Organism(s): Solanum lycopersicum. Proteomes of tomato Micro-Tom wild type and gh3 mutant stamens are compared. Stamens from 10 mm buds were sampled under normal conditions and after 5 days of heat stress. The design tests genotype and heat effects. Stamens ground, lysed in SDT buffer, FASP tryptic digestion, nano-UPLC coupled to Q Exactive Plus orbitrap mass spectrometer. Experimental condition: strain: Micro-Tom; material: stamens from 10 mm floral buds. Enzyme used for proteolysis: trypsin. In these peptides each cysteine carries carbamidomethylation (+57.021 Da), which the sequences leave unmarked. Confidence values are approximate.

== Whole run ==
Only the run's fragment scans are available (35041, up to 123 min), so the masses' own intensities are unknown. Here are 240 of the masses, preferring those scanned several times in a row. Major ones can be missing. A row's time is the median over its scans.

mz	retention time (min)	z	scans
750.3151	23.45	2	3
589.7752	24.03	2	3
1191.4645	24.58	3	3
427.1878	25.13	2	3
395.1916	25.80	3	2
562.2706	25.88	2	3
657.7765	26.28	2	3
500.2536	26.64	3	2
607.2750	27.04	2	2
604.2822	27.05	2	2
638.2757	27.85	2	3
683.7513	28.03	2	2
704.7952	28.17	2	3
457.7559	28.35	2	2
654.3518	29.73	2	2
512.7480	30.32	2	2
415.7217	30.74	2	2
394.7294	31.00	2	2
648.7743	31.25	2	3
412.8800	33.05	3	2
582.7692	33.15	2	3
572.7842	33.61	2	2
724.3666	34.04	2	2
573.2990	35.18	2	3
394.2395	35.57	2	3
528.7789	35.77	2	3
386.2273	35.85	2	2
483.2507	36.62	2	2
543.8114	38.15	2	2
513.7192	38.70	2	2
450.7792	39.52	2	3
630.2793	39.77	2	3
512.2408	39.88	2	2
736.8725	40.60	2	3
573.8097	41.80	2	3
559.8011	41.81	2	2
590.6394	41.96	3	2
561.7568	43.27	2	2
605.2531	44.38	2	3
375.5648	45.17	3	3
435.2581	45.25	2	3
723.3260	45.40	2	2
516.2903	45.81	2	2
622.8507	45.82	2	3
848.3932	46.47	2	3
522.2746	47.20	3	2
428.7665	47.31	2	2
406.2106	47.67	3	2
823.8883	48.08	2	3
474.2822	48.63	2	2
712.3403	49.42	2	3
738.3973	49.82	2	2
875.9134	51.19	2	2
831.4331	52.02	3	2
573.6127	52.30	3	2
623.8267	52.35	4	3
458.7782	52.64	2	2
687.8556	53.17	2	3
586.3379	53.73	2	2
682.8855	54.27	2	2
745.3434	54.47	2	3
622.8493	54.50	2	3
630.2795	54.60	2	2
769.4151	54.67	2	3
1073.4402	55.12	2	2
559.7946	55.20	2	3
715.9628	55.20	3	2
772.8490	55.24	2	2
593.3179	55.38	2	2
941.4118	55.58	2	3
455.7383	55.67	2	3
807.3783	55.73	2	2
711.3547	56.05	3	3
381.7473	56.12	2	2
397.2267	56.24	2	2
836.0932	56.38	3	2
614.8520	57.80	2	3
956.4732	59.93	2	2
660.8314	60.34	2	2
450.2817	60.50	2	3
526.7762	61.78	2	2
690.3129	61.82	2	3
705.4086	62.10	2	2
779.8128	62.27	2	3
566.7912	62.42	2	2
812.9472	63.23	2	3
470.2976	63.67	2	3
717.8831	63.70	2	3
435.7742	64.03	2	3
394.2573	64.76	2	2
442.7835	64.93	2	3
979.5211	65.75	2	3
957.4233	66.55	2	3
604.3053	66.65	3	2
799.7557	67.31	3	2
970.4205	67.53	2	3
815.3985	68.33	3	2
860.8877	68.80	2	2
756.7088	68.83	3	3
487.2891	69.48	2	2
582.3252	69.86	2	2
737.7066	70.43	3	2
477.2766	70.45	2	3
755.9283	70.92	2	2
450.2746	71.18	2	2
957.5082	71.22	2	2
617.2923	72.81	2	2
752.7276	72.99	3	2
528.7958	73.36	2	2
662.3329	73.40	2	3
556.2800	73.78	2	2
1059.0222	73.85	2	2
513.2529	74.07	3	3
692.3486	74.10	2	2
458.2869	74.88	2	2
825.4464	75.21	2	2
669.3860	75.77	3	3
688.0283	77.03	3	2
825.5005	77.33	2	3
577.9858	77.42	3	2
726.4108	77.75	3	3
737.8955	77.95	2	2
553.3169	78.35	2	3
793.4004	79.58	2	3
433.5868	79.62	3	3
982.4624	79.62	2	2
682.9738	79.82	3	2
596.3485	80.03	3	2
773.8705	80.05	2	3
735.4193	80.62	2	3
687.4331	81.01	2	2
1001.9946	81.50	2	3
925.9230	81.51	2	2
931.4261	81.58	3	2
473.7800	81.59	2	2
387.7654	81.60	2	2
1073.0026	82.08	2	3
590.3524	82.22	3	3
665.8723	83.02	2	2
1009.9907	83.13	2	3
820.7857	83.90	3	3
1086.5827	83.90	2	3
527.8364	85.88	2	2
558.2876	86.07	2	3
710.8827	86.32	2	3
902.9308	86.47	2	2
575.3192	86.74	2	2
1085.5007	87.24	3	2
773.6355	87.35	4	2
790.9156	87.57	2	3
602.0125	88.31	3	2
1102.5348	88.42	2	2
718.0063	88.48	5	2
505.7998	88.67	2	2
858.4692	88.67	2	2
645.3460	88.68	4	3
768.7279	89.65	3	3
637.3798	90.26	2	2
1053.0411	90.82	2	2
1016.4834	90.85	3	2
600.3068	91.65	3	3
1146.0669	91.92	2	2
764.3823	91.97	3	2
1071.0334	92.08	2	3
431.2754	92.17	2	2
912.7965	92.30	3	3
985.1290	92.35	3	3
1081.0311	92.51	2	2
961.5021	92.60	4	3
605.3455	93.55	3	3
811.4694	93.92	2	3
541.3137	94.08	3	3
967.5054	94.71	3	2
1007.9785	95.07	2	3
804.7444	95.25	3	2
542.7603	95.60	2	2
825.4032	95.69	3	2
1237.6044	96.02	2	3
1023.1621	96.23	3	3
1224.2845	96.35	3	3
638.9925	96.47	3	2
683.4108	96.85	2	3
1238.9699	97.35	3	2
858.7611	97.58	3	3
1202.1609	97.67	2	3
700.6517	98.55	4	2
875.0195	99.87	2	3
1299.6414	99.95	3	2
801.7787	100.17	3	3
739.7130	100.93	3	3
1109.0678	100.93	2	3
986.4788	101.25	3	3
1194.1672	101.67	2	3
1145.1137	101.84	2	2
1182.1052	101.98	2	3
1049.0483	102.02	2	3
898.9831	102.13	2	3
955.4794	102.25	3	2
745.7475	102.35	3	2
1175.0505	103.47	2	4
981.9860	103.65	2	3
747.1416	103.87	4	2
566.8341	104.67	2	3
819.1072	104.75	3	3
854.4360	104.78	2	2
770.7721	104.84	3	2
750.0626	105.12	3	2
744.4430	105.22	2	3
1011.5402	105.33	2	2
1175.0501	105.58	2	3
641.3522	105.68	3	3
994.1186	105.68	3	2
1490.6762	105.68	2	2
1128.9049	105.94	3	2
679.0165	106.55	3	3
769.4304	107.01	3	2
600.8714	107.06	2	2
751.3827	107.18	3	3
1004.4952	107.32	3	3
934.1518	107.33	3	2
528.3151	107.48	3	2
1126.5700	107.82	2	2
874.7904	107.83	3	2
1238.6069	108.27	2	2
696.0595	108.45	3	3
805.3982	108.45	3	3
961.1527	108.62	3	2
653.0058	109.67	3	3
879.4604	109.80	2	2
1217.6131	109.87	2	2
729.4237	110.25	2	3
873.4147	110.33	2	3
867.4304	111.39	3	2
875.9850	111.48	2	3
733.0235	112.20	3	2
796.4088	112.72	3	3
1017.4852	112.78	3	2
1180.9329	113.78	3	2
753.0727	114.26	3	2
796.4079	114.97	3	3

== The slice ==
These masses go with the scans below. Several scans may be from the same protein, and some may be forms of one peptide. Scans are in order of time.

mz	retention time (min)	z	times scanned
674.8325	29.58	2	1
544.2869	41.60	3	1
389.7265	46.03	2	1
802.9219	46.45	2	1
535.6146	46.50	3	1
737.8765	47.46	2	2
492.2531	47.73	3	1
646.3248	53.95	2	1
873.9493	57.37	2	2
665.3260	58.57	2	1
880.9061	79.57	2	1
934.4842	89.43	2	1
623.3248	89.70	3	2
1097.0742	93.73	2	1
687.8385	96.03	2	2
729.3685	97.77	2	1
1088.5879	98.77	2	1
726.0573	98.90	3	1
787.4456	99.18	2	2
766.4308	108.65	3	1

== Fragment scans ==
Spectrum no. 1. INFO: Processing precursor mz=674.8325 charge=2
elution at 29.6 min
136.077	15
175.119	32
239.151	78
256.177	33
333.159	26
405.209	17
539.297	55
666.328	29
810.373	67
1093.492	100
Assignments: 175.12 [y1]; 810.37 [y7]; 1093.49 [y10]; 256.18 [b2]; 539.30 [b5]; 239.15 [b2-NH3]; 666.33 [precursor-NH3 2+]; 136.08 [imm. Y]
Best match: VRPADYESAANR
Certainty: 90%
Protein: Apyrase (LOC101252471, A0A3Q7JEN7)

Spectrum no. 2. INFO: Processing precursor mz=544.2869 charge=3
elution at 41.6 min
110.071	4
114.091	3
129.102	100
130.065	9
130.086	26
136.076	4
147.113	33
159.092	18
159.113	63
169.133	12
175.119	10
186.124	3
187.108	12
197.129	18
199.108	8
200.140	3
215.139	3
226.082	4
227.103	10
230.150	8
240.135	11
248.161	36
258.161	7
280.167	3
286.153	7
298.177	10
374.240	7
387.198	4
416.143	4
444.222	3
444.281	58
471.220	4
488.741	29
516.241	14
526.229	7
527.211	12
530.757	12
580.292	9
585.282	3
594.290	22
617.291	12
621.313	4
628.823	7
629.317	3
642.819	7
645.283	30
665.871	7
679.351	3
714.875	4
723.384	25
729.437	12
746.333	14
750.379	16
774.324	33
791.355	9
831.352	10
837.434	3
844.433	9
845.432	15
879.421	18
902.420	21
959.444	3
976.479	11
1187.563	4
Assignments: 147.11 [y1]; 248.16 [y2]; 444.28 [y4]; 729.44 [y6]; 286.15 [b2]; 387.20 [b3]; 516.24 [b4]; 645.28 [b5]; 774.32 [b6]; 902.42 [b7]; 1187.56 [b9]; 594.29 [b9 2+]; 642.82 [b10 2+]; 129.10 [y1-H2O]; 130.09 [y1-NH3]; 230.15 [y2-H2O]; 585.28 [b9-H2O 2+]; 617.29 [a5]; 746.33 [a6]; 280.17 [int. PVT-H2O]; 298.18 [int. PVT]; 444.22 [int. EKW]; 159.09 [imm. W]
Best match: RETEEEKWVPVTK
Certainty: 99%
Protein: Small ribosomal subunit protein uS5 (LOC101254082, A0A3Q7G5P1)

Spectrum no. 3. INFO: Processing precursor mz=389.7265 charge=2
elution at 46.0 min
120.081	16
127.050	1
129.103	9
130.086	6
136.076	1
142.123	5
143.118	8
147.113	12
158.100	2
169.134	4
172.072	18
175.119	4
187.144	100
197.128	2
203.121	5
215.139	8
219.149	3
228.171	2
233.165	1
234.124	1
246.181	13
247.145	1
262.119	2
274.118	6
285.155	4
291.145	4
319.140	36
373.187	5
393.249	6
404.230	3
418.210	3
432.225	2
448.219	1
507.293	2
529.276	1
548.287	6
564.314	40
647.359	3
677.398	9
Assignments: 147.11 [y1]; 246.18 [y2]; 393.25 [y3]; 507.29 [y4]; 564.31 [y5]; 677.40 [y6]; 215.14 [b2]; 129.10 [y1-H2O]; 130.09 [y1-NH3]; 228.17 [y2-H2O]; 197.13 [b2-H2O]; 187.14 [a2]; 172.07 [int. GN]; 219.15 [int. FV-CO]; 234.12 [int. NF-CO]; 247.15 [int. FV]; 262.12 [int. NF]; 285.16 [int. LGN]; 319.14 [int. GNF]; 418.21 [int. GNFV]; 432.23 [int. LGNF]; 120.08 [imm. F]
Best match: TLGNFVK
Certainty: 99%
Protein: Small ribosomal subunit protein uS5 (LOC101254082, A0A3Q7G5P1)

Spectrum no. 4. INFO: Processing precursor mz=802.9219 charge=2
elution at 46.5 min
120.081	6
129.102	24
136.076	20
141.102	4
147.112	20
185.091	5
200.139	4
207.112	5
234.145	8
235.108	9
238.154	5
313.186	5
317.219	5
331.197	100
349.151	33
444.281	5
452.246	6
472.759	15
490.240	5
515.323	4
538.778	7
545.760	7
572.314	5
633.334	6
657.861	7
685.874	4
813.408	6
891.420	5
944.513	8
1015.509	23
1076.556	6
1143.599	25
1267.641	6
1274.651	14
Assignments: 147.11 [y1]; 234.15 [y2]; 331.20 [y3]; 444.28 [y4]; 515.32 [y5]; 1015.51 [y10]; 1143.60 [y11]; 572.31 [y11 2+]; 685.87 [y13 2+]; 235.11 [b2]; 349.15 [b3]; 891.42 [b8]; 545.76 [b10 2+]; 1274.65 [b12]; 129.10 [y1-H2O]; 313.19 [y3-H2O]; 207.11 [a2]; 185.09 [int. PS]; 136.08 [imm. Y]
Best match: YANLKDDAAQALPSK
Certainty: 90%
Protein: Non-specific lipid-transfer protein (LOC101258994, A0A3Q7EK26)

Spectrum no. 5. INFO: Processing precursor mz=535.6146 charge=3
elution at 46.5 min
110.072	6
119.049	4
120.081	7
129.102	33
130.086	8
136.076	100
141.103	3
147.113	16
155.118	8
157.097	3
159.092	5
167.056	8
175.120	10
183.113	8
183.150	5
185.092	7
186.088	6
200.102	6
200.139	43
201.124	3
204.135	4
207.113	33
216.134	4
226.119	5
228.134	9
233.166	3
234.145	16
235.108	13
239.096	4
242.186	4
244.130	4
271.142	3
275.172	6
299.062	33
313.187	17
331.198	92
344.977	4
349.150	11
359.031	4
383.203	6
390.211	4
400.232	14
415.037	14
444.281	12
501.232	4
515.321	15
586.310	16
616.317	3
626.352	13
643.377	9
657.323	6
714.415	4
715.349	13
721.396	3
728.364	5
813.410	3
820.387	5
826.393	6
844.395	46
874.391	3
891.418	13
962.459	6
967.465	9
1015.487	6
The same neutral mass as scan 4, in a different charge state and at about the same time. Shared peaks include that scan's b2, b3, b8, y1, y2, y3, y4 and y5.
Assignments: 147.11 [y1]; 234.15 [y2]; 331.20 [y3]; 444.28 [y4]; 515.32 [y5]; 643.38 [y6]; 714.42 [y7]; 235.11 [b2]; 349.15 [b3]; 820.39 [b7]; 891.42 [b8]; 962.46 [b9]; 129.10 [y1-H2O]; 130.09 [y1-NH3]; 216.13 [y2-H2O]; 313.19 [y3-H2O]; 157.10 [y3-H2O 2+]; 626.35 [y6-NH3]; 874.39 [b8-NH3]; 207.11 [a2]; 185.09 [int. PS]; 186.09 [int. AN]; 200.10 [int. AQ]; 242.19 [int. LK]; 244.13 [int. KD]; 271.14 [int. AAQ]; 136.08 [imm. Y]
Best match: YANLKDDAAQALPSK
Certainty: 99%
Protein: Non-specific lipid-transfer protein (LOC101258994, A0A3Q7EK26)
Probably mixed in: NIEEWPQR [z=2] - 175.12 [y1]; 228.13 [b2]; 400.23 [y3]; 586.31 [y4]; 715.35 [y5]; 844.40 [y6]

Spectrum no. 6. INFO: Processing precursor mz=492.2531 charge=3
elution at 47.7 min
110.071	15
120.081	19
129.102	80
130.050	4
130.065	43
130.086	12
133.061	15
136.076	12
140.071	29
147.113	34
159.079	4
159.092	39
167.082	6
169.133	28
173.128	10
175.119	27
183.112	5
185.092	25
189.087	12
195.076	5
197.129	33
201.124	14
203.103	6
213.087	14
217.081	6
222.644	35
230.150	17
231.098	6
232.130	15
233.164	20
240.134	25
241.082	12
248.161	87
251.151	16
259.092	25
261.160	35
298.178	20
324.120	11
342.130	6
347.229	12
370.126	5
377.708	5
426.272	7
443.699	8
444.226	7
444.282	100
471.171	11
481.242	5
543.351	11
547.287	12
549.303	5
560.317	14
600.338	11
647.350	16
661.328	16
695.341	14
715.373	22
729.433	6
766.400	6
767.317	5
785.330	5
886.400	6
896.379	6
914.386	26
Compared with scan 2, the neutral mass is about 156.10 Da lighter. The peaks in common include that scan's y1, y2, y4 and y6. Moved by the same mass: that scan's b3 to 231.10 (b2 here).
Assignments: 147.11 [y1]; 248.16 [y2]; 347.23 [y3]; 444.28 [y4]; 222.64 [y4 2+]; 543.35 [y5]; 729.43 [y6]; 231.10 [b2]; 129.10 [y1-H2O]; 130.09 [y1-NH3]; 230.15 [y2-H2O]; 426.27 [y4-H2O]; 549.30 [y9-H2O 2+]; 213.09 [b2-H2O]; 342.13 [b3-H2O]; 471.17 [b4-H2O]; 914.39 [b7-H2O]; 203.10 [a2]; 298.18 [int. PVT]; 444.23 [int. EKW]; 159.09 [imm. W]
Best match: ETEEEKWVPVTK
Certainty: 99%
Protein: Small ribosomal subunit protein uS5 (LOC101254082, A0A3Q7G5P1)

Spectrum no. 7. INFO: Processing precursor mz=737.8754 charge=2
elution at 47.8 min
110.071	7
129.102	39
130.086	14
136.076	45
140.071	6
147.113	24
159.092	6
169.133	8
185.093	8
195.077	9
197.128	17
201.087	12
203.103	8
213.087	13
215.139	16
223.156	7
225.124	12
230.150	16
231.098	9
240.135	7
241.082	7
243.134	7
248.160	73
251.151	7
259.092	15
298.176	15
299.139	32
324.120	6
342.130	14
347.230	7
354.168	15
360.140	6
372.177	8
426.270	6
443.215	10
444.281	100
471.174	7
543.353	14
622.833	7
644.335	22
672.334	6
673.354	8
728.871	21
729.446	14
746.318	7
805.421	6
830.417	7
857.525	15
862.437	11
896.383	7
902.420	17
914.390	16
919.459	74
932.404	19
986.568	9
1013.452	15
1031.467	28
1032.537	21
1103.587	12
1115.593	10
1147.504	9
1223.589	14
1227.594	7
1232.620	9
The same neutral mass as scan 6, in a different charge state and at about the same time. The peaks in common include scan 6's b2, y1, y2, y3, y4 and y5.
Assignments: 147.11 [y1]; 248.16 [y2]; 347.23 [y3]; 444.28 [y4]; 543.35 [y5]; 857.53 [y7]; 986.57 [y8]; 622.83 [y10 2+]; 673.35 [y11 2+]; 231.10 [b2]; 360.14 [b3]; 746.32 [b6]; 932.40 [b7]; 1031.47 [b8]; 1227.59 [b10]; 129.10 [y1-H2O]; 130.09 [y1-NH3]; 230.15 [y2-H2O]; 426.27 [y4-H2O]; 213.09 [b2-H2O]; 342.13 [b3-H2O]; 471.17 [b4-H2O]; 914.39 [b7-H2O]; 1013.45 [b8-H2O]; 203.10 [a2]; 728.87 [precursor-H2O 2+]; 169.13 [int. VP-CO]; 197.13 [int. VP]; 241.08 [int. EE-H2O]; 259.09 [int. EE]; 298.18 [int. PVT]; 159.09 [imm. W]
Best match: ETEEEKWVPVTK
Certainty: 99%
Protein: Small ribosomal subunit protein uS5 (LOC101254082, A0A3Q7G5P1)

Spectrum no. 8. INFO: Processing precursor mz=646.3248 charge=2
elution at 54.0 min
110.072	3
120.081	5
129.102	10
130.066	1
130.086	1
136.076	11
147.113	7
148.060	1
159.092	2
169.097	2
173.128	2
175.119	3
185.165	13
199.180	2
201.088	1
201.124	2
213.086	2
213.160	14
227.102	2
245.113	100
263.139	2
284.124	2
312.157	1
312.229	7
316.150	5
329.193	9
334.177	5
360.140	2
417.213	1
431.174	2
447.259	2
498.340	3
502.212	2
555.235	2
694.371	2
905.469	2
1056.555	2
Assignments: 148.06 [y1]; 245.11 [y2]; 316.15 [y3]; 213.16 [b2]; 312.23 [b3]; 905.47 [b8]; 227.10 [y2-H2O]; 185.17 [a2]; 169.10 [int. AP]; 201.09 [int. EA]; 263.14 [int. VY]; 334.18 [int. VYA]; 360.14 [int. TEE]; 447.26 [int. IVYA]; 136.08 [imm. Y]
Best match: VIVYATEEAAPE
Certainty: 99%
Protein: Small ribosomal subunit protein uS5 (LOC101254082, A0A3Q7G5P1)

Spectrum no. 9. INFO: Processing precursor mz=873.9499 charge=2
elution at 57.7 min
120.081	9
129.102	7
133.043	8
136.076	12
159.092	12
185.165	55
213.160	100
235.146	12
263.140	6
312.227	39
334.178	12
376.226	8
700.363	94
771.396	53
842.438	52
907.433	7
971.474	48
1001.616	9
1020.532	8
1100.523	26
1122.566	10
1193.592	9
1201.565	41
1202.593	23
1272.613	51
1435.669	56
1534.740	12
Against scan 8, this peptide measures about 455.25 Da heavier. Shared peaks include that scan's b2 and b3. Moved by the same mass: that scan's y2 to 700.36 (y6 here), y3 to 771.40 (y7 here).
Assignments: 700.36 [y6]; 771.40 [y7]; 842.44 [y8]; 971.47 [y9]; 1100.52 [y10]; 1201.57 [y11]; 1272.61 [y12]; 1435.67 [y13]; 1534.74 [y14]; 213.16 [b2]; 312.23 [b3]; 185.17 [a2]; 235.15 [int. VY-CO]; 263.14 [int. VY]; 334.18 [int. VYA]; 376.23 [int. IVY]; 136.08 [imm. Y]
Best match: VIVYATEEAAPERVEA
Certainty: 99%
Protein: Small ribosomal subunit protein uS5 (LOC101254082, A0A3Q7G5P1)

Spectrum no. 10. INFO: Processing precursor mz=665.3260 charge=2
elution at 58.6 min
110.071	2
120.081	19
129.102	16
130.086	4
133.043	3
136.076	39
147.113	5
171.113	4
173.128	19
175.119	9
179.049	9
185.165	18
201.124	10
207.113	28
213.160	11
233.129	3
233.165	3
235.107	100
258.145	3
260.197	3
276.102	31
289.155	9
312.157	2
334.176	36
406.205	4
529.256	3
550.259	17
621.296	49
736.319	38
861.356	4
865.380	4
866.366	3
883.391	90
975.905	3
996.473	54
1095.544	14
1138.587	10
Assignments: 175.12 [y1]; 406.21 [y4]; 550.26 [y6]; 621.30 [y7]; 736.32 [y8]; 883.39 [y9]; 996.47 [y10]; 1095.54 [y11]; 235.11 [b2]; 334.18 [b3]; 865.38 [y9-H2O]; 866.37 [y9-NH3]; 207.11 [a2]; 171.11 [int. AV]; 185.17 [int. VI-CO]; 213.16 [int. VI]; 120.08 [imm. F]; 136.08 [imm. Y]
Best match: YAVIFDAGSSGSR
Certainty: 99%
Protein: Apyrase (LOC101252471, A0A3Q7JEN7)

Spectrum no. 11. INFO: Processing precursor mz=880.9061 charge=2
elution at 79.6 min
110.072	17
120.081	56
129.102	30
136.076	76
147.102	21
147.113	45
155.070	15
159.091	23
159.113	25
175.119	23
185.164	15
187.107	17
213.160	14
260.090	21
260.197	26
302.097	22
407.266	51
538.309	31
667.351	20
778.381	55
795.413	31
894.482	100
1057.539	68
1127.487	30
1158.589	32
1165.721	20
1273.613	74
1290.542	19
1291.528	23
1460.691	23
Assignments: 147.11 [y1]; 260.20 [y2]; 407.27 [y3]; 538.31 [y4]; 667.35 [y5]; 795.41 [y6]; 894.48 [y7]; 1057.54 [y8]; 1158.59 [y9]; 1273.61 [y10]; 187.11 [b2]; 129.10 [y1-H2O]; 778.38 [y6-NH3]; 159.11 [a2]; 260.09 [int. SDG]; 302.10 [int. DGE]; 120.08 [imm. F]; 136.08 [imm. Y]
Best match: VSDGEDTYVQEMFLK
Certainty: 99%
Protein: Apyrase (LOC101252471, A0A3Q7JEN7)

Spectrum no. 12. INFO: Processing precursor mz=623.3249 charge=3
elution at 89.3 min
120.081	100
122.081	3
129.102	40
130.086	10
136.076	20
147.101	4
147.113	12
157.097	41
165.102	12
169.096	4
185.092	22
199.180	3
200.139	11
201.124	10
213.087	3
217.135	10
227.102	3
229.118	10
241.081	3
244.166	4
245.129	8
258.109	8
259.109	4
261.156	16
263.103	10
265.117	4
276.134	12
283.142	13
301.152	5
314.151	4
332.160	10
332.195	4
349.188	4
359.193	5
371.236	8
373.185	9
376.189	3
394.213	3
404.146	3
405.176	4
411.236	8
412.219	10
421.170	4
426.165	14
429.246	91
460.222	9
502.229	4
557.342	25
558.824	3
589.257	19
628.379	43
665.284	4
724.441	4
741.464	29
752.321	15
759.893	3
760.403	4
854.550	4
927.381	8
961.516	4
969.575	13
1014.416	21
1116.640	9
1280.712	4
Assignments: 147.11 [y1]; 261.16 [y2]; 332.20 [y3]; 429.25 [y4]; 557.34 [y5]; 628.38 [y6]; 741.46 [y7]; 371.24 [y7 2+]; 854.55 [y8]; 969.58 [y9]; 1116.64 [y10]; 558.82 [y10 2+]; 185.09 [b2]; 332.16 [b3]; 460.22 [b4]; 589.26 [b5]; 752.32 [b6]; 1014.42 [b8]; 129.10 [y1-H2O]; 130.09 [y1-NH3]; 411.24 [y4-H2O]; 412.22 [y4-NH3]; 724.44 [y7-NH3]; 760.40 [y13-NH3 2+]; 314.15 [b3-H2O]; 759.89 [b13-H2O 2+]; 157.10 [a2]; 169.10 [int. PA]; 200.14 [int. AK]; 201.12 [int. DI-CO]; 217.14 [int. PF-CO]; 229.12 [int. DI]; 245.13 [int. PF]; 258.11 [int. QE]; 263.10 [int. FD]; 276.13 [int. FQ]; 283.14 [int. PAN]; 373.19 [int. PFQ]; 376.19 [int. FDI]; 405.18 [int. FQE]; 421.17 [int. QEY]; 426.17 [int. YFD]; 502.23 [int. PFQE]; 120.08 [imm. F]; 136.08 [imm. Y]
Best match: SPFQEYFDILAKPANK
Certainty: 99%
Protein: Small ribosomal subunit protein uS5 (LOC101254082, A0A3Q7G5P1)

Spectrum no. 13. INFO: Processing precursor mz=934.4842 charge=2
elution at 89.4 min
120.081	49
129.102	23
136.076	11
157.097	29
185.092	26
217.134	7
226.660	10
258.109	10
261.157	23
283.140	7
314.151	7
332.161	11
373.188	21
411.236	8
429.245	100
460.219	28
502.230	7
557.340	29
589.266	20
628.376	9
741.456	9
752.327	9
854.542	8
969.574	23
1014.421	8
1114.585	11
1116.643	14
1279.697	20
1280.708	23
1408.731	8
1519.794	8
Same neutral mass as scan 12, at another charge and at about the same time. Shared peaks include that scan's y2, y4, y5, y6, y7, y8, y9 and y10.
Assignments: 261.16 [y2]; 429.25 [y4]; 557.34 [y5]; 628.38 [y6]; 741.46 [y7]; 854.54 [y8]; 969.57 [y9]; 1116.64 [y10]; 1279.70 [y11]; 1408.73 [y12]; 185.09 [b2]; 332.16 [b3]; 460.22 [b4]; 589.27 [b5]; 752.33 [b6]; 1014.42 [b8]; 129.10 [y1-H2O]; 411.24 [y4-H2O]; 1519.79 [y13-NH3]; 314.15 [b3-H2O]; 157.10 [a2]; 258.11 [int. QE]; 283.14 [int. PAN]; 373.19 [int. PFQ]; 502.23 [int. PFQE]; 120.08 [imm. F]; 136.08 [imm. Y]; 1280.71 [y11 13C]
Best match: SPFQEYFDILAKPANK
Certainty: 99%
Protein: Small ribosomal subunit protein uS5 (LOC101254082, A0A3Q7G5P1)

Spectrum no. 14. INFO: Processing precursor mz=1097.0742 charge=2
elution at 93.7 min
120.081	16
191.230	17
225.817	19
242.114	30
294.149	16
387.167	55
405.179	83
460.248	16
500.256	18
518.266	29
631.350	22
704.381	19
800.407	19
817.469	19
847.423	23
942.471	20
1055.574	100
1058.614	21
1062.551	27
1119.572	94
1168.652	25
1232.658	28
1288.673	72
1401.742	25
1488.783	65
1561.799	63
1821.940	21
Assignments: 294.15 [y2]; 1062.55 [y9]; 1119.57 [y10]; 1232.66 [y11]; 1561.80 [y14]; 405.18 [b3]; 518.27 [b4]; 631.35 [b5]; 847.42 [b7]; 1168.65 [y11-CH4SO]; 387.17 [b3-H2O]; 500.26 [b4-H2O]; 1055.57 [b9-H2O]; 242.11 [int. GPS]; 120.08 [imm. F]
Best match: EFQIIDTLIGPSLKDEVM[+15.9949]K isolated at M+1
Certainty: 90%
Protein: Small ribosomal subunit protein uS5 (LOC101254082, A0A3Q7G5P1)

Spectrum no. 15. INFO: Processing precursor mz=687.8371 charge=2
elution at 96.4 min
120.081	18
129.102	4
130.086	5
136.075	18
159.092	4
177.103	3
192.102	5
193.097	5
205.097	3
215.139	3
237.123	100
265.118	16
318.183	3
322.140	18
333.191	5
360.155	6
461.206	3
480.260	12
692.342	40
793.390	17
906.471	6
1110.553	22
Assignments: 333.19 [y2]; 480.26 [y3]; 692.34 [y5]; 793.39 [y6]; 906.47 [y7]; 1110.55 [y9]; 265.12 [b2]; 322.14 [b3]; 129.10 [y1-H2O]; 130.09 [y1-NH3]; 237.12 [a2]; 177.10 [int. GF-CO]; 205.10 [int. GF]; 215.14 [int. LT]; 318.18 [int. GFL]; 360.16 [int. PDF]; 461.21 [int. TPDF]; 120.08 [imm. F]; 136.08 [imm. Y]; 159.09 [imm. W]
Best match: TYGFLTPDFWK
Certainty: 99%
Protein: Small ribosomal subunit protein uS5 (LOC101254082, A0A3Q7G5P1)

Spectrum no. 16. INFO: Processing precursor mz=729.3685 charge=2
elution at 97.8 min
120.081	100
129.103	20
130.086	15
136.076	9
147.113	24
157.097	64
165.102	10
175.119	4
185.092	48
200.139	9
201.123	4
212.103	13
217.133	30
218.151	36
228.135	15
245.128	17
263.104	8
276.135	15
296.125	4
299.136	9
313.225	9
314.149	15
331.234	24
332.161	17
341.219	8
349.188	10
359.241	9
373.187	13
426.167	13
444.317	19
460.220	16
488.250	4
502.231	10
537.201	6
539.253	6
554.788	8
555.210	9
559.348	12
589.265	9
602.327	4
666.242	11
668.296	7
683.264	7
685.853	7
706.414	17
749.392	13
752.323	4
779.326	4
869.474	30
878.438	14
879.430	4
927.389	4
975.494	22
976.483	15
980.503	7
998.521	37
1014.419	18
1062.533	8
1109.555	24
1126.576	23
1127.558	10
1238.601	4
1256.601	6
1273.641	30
Compared with scan 12, this peptide measures about 410.23 Da lighter. Recurring here: scan 12's b2, b3, b4, b5, b6, b8 and y1. Shifted by that mass: that scan's y6 to 218.15 (y2 here), y7 to 331.23 (y3 here), y8 to 444.32 (y4 here), y9 to 559.35 (y5 here), y10 to 706.41 (y6 here).
Assignments: 147.11 [y1]; 218.15 [y2]; 331.23 [y3]; 444.32 [y4]; 559.35 [y5]; 706.41 [y6]; 869.47 [y7]; 998.52 [y8]; 1126.58 [y9]; 1273.64 [y10]; 685.85 [y11 2+]; 185.09 [b2]; 332.16 [b3]; 460.22 [b4]; 589.27 [b5]; 752.32 [b6]; 1014.42 [b8]; 129.10 [y1-H2O]; 130.09 [y1-NH3]; 200.14 [y2-H2O]; 201.12 [y2-NH3]; 313.23 [y3-H2O]; 980.50 [y8-H2O]; 1109.56 [y9-NH3]; 554.79 [y9-H2O 2+]; 314.15 [b3-H2O]; 157.10 [a2]; 217.13 [int. PF-CO]; 245.13 [int. PF]; 263.10 [int. FD]; 276.14 [int. FQ]; 373.19 [int. PFQ]; 426.17 [int. YFD]; 502.23 [int. PFQE]; 539.25 [int. YFDI]; 555.21 [int. EYFD]; 120.08 [imm. F]; 136.08 [imm. Y]
Best match: SPFQEYFDILAK
Certainty: 99%
Protein: Small ribosomal subunit protein uS5 (LOC101254082, A0A3Q7G5P1)

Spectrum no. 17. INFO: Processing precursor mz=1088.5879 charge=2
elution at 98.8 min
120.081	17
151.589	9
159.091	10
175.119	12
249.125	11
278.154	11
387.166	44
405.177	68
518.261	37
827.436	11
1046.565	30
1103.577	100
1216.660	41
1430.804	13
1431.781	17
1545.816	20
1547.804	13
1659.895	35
Assignments: 278.15 [y2]; 1046.57 [y9]; 1103.58 [y10]; 1216.66 [y11]; 1430.80 [y13]; 1545.82 [y14]; 405.18 [b3]; 518.26 [b4]; 387.17 [b3-H2O]; 827.44 [b15-NH3 2+]; 249.13 [a2]; 120.08 [imm. F]
Best match: EFQIIDTLIGPSLKDEVMK
Certainty: 90%
Protein: Small ribosomal subunit protein uS5 (LOC101254082, A0A3Q7G5P1)

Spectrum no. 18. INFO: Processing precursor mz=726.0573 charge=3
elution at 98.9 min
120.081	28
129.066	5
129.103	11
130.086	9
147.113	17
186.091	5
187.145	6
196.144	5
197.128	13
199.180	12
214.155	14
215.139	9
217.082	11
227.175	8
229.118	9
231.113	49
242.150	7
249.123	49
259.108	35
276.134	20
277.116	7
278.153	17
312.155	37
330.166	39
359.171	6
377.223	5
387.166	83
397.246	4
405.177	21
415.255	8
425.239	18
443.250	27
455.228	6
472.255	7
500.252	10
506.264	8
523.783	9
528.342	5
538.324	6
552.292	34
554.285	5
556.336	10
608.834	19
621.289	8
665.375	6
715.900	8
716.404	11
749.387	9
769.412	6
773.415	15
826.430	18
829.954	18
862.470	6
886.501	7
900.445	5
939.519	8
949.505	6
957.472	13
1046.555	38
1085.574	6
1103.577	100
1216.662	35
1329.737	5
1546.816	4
The same neutral mass as scan 17, in a different charge state and at about the same time. Recurring here: scan 17's b3, y2, y9, y10 and y11.
Assignments: 147.11 [y1]; 278.15 [y2]; 377.22 [y3]; 506.26 [y4]; 621.29 [y5]; 749.39 [y6]; 862.47 [y7]; 949.51 [y8]; 1046.56 [y9]; 523.78 [y9 2+]; 1103.58 [y10]; 552.29 [y10 2+]; 1216.66 [y11]; 608.83 [y11 2+]; 1329.74 [y12]; 665.38 [y12 2+]; 715.90 [y13 2+]; 773.42 [y14 2+]; 829.95 [y15 2+]; 886.50 [y16 2+]; 277.12 [b2]; 405.18 [b3]; 129.10 [y1-H2O]; 130.09 [y1-NH3]; 1085.57 [y10-H2O]; 259.11 [b2-H2O]; 387.17 [b3-H2O]; 500.25 [b4-H2O]; 249.12 [a2]; 187.15 [int. TL-CO]; 197.13 [int. TL-H2O]; 199.18 [int. II-CO]; 214.16 [int. QI-CO]; 215.14 [int. TL]; 217.08 [int. DT]; 227.18 [int. II]; 229.12 [int. ID]; 242.15 [int. QI]; 276.13 [int. FQ]; 312.16 [int. IDT-H2O]; 330.17 [int. IDT]; 443.25 [int. IIDT]; 120.08 [imm. F]; 716.40 [y13 2+ 13C]
Best match: EFQIIDTLIGPSLKDEVMK
Certainty: 99%
Protein: Small ribosomal subunit protein uS5 (LOC101254082, A0A3Q7G5P1)

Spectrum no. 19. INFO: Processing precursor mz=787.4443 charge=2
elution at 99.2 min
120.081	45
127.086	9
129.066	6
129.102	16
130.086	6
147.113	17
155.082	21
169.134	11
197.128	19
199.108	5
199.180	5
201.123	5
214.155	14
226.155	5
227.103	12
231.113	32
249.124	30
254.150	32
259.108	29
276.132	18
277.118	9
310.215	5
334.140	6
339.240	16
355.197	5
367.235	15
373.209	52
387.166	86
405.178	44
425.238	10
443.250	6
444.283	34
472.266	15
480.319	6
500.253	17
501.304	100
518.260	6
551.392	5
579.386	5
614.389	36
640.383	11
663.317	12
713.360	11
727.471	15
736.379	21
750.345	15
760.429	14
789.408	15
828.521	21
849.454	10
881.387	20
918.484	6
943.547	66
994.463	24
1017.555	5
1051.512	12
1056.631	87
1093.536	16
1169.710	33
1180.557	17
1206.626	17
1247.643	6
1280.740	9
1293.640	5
Against scan 18, the neutral mass is about 602.28 Da lighter. The peaks in common include scan 18's b2, b3 and y1. Moved by the same mass: that scan's y9 to 444.28 (y4 here), y10 to 501.30 (y5 here), y11 to 614.39 (y6 here), y12 to 727.47 (y7 here).
Assignments: 147.11 [y1]; 444.28 [y4]; 501.30 [y5]; 614.39 [y6]; 727.47 [y7]; 828.52 [y8]; 943.55 [y9]; 1056.63 [y10]; 1169.71 [y11]; 277.12 [b2]; 405.18 [b3]; 518.26 [b4]; 129.10 [y1-H2O]; 130.09 [y1-NH3]; 1280.74 [y12-NH3]; 640.38 [y12-H2O 2+]; 259.11 [b2-H2O]; 387.17 [b3-H2O]; 500.25 [b4-H2O]; 249.12 [a2]; 127.09 [int. GP-CO]; 155.08 [int. GP]; 201.12 [int. SL]; 276.13 [int. FQ]; 355.20 [int. IGPS]; 443.25 [int. IIDT]; 120.08 [imm. F]
Best match: EFQIIDTLIGPSLK
Certainty: 99%
Protein: Small ribosomal subunit protein uS5 (LOC101254082, A0A3Q7G5P1)
Probably mixed in: HLVGGSANISDEIFGEFIVPEK [z=3] - 373.21 [y3]; 736.38 [b8]; 849.45 [b9]; 1051.51 [b11]; 1180.56 [b12]; 1293.64 [b13]

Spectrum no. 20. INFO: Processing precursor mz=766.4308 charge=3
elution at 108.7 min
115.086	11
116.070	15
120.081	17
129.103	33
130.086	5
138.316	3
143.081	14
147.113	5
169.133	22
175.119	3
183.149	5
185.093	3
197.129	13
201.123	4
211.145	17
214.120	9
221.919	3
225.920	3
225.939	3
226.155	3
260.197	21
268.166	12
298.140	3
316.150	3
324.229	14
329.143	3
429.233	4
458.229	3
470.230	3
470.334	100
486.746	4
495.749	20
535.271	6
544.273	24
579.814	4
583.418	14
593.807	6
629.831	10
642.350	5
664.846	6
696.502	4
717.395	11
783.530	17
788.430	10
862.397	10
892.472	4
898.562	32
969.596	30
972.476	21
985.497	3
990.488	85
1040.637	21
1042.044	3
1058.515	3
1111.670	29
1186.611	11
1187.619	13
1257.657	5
Assignments: 147.11 [y1]; 260.20 [y2]; 470.33 [y4]; 583.42 [y5]; 696.50 [y6]; 783.53 [y7]; 898.56 [y8]; 969.60 [y9]; 1040.64 [y10]; 1111.67 [y11]; 226.16 [b2]; 717.40 [b7]; 788.43 [b8]; 990.49 [b10]; 495.75 [b10 2+]; 544.27 [b11 2+]; 1186.61 [b12]; 593.81 [b12 2+]; 1257.66 [b13]; 664.85 [b14 2+]; 129.10 [y1-H2O]; 130.09 [y1-NH3]; 429.23 [b9-H2O 2+]; 972.48 [b10-H2O]; 486.75 [b10-H2O 2+]; 535.27 [b11-H2O 2+]; 115.09 [int. AA-CO]; 143.08 [int. AA]; 169.13 [int. PV-CO]; 183.15 [int. LP-CO]; 197.13 [int. PV]; 201.12 [int. LS]; 211.15 [int. LP]; 214.12 [int. AAA]; 268.17 [int. PGL]; 298.14 [int. DSL-H2O]; 316.15 [int. DSL]; 324.23 [int. LLP]; 329.14 [int. AAAD]; 120.08 [imm. F]; 1187.62 [b12 13C]
Best match: KPGLSSFASDPVAAADSLLPLLK
Certainty: 99%
Protein: Apyrase (LOC101252471, A0A3Q7JEN7)

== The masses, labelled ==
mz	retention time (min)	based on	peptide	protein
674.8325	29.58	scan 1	VRPADYESAANR	Apyrase (A0A3Q7JEN7)
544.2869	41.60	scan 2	RETEEEKWVPVTK	Small ribosomal subunit protein uS5 (A0A3Q7G5P1)
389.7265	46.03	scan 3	TLGNFVK	Small ribosomal subunit protein uS5 (A0A3Q7G5P1)
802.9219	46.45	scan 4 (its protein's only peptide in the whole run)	YANLKDDAAQALPSK	Non-specific lipid-transfer protein (A0A3Q7EK26) (rests on one peptide)
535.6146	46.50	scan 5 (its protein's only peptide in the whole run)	YANLKDDAAQALPSK	Non-specific lipid-transfer protein (A0A3Q7EK26) (rests on one peptide)
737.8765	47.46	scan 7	ETEEEKWVPVTK	Small ribosomal subunit protein uS5 (A0A3Q7G5P1)
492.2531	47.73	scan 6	ETEEEKWVPVTK	Small ribosomal subunit protein uS5 (A0A3Q7G5P1)
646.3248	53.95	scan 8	VIVYATEEAAPE	Small ribosomal subunit protein uS5 (A0A3Q7G5P1)
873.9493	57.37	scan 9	VIVYATEEAAPERVEA	Small ribosomal subunit protein uS5 (A0A3Q7G5P1)
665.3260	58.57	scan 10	YAVIFDAGSSGSR	Apyrase (A0A3Q7JEN7)
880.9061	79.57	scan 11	VSDGEDTYVQEMFLK	Apyrase (A0A3Q7JEN7)
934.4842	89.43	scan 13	SPFQEYFDILAKPANK	Small ribosomal subunit protein uS5 (A0A3Q7G5P1)
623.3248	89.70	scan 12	SPFQEYFDILAKPANK	Small ribosomal subunit protein uS5 (A0A3Q7G5P1)
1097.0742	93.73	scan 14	EFQIIDTLIGPSLKDEVM[+15.9949]K isolated at M+1	Small ribosomal subunit protein uS5 (A0A3Q7G5P1)
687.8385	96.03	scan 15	TYGFLTPDFWK	Small ribosomal subunit protein uS5 (A0A3Q7G5P1)
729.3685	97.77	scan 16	SPFQEYFDILAK	Small ribosomal subunit protein uS5 (A0A3Q7G5P1)
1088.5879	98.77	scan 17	EFQIIDTLIGPSLKDEVMK	Small ribosomal subunit protein uS5 (A0A3Q7G5P1)
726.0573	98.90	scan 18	EFQIIDTLIGPSLKDEVMK	Small ribosomal subunit protein uS5 (A0A3Q7G5P1)
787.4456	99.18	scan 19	EFQIIDTLIGPSLK	Small ribosomal subunit protein uS5 (A0A3Q7G5P1)
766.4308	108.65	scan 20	KPGLSSFASDPVAAADSLLPLLK	Apyrase (A0A3Q7JEN7)

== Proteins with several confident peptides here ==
- Scans 1, 10, 11 and 20: 4 peptides of Apyrase (LOC101252471, A0A3Q7JEN7). These scans cover residues 70-82, 108-130, 244-258 and 384-395 of its 472 residues.
- Scans 2, 3, 6, 7, 8, 9, 12, 13, 14, 15, 16, 17, 18 and 19: 10 peptides of Small ribosomal subunit protein uS5 (LOC101254082, A0A3Q7G5P1). These scans cover residues 38-50, 75-93, 217-223, 232-242 and 249-280 of its 280 residues.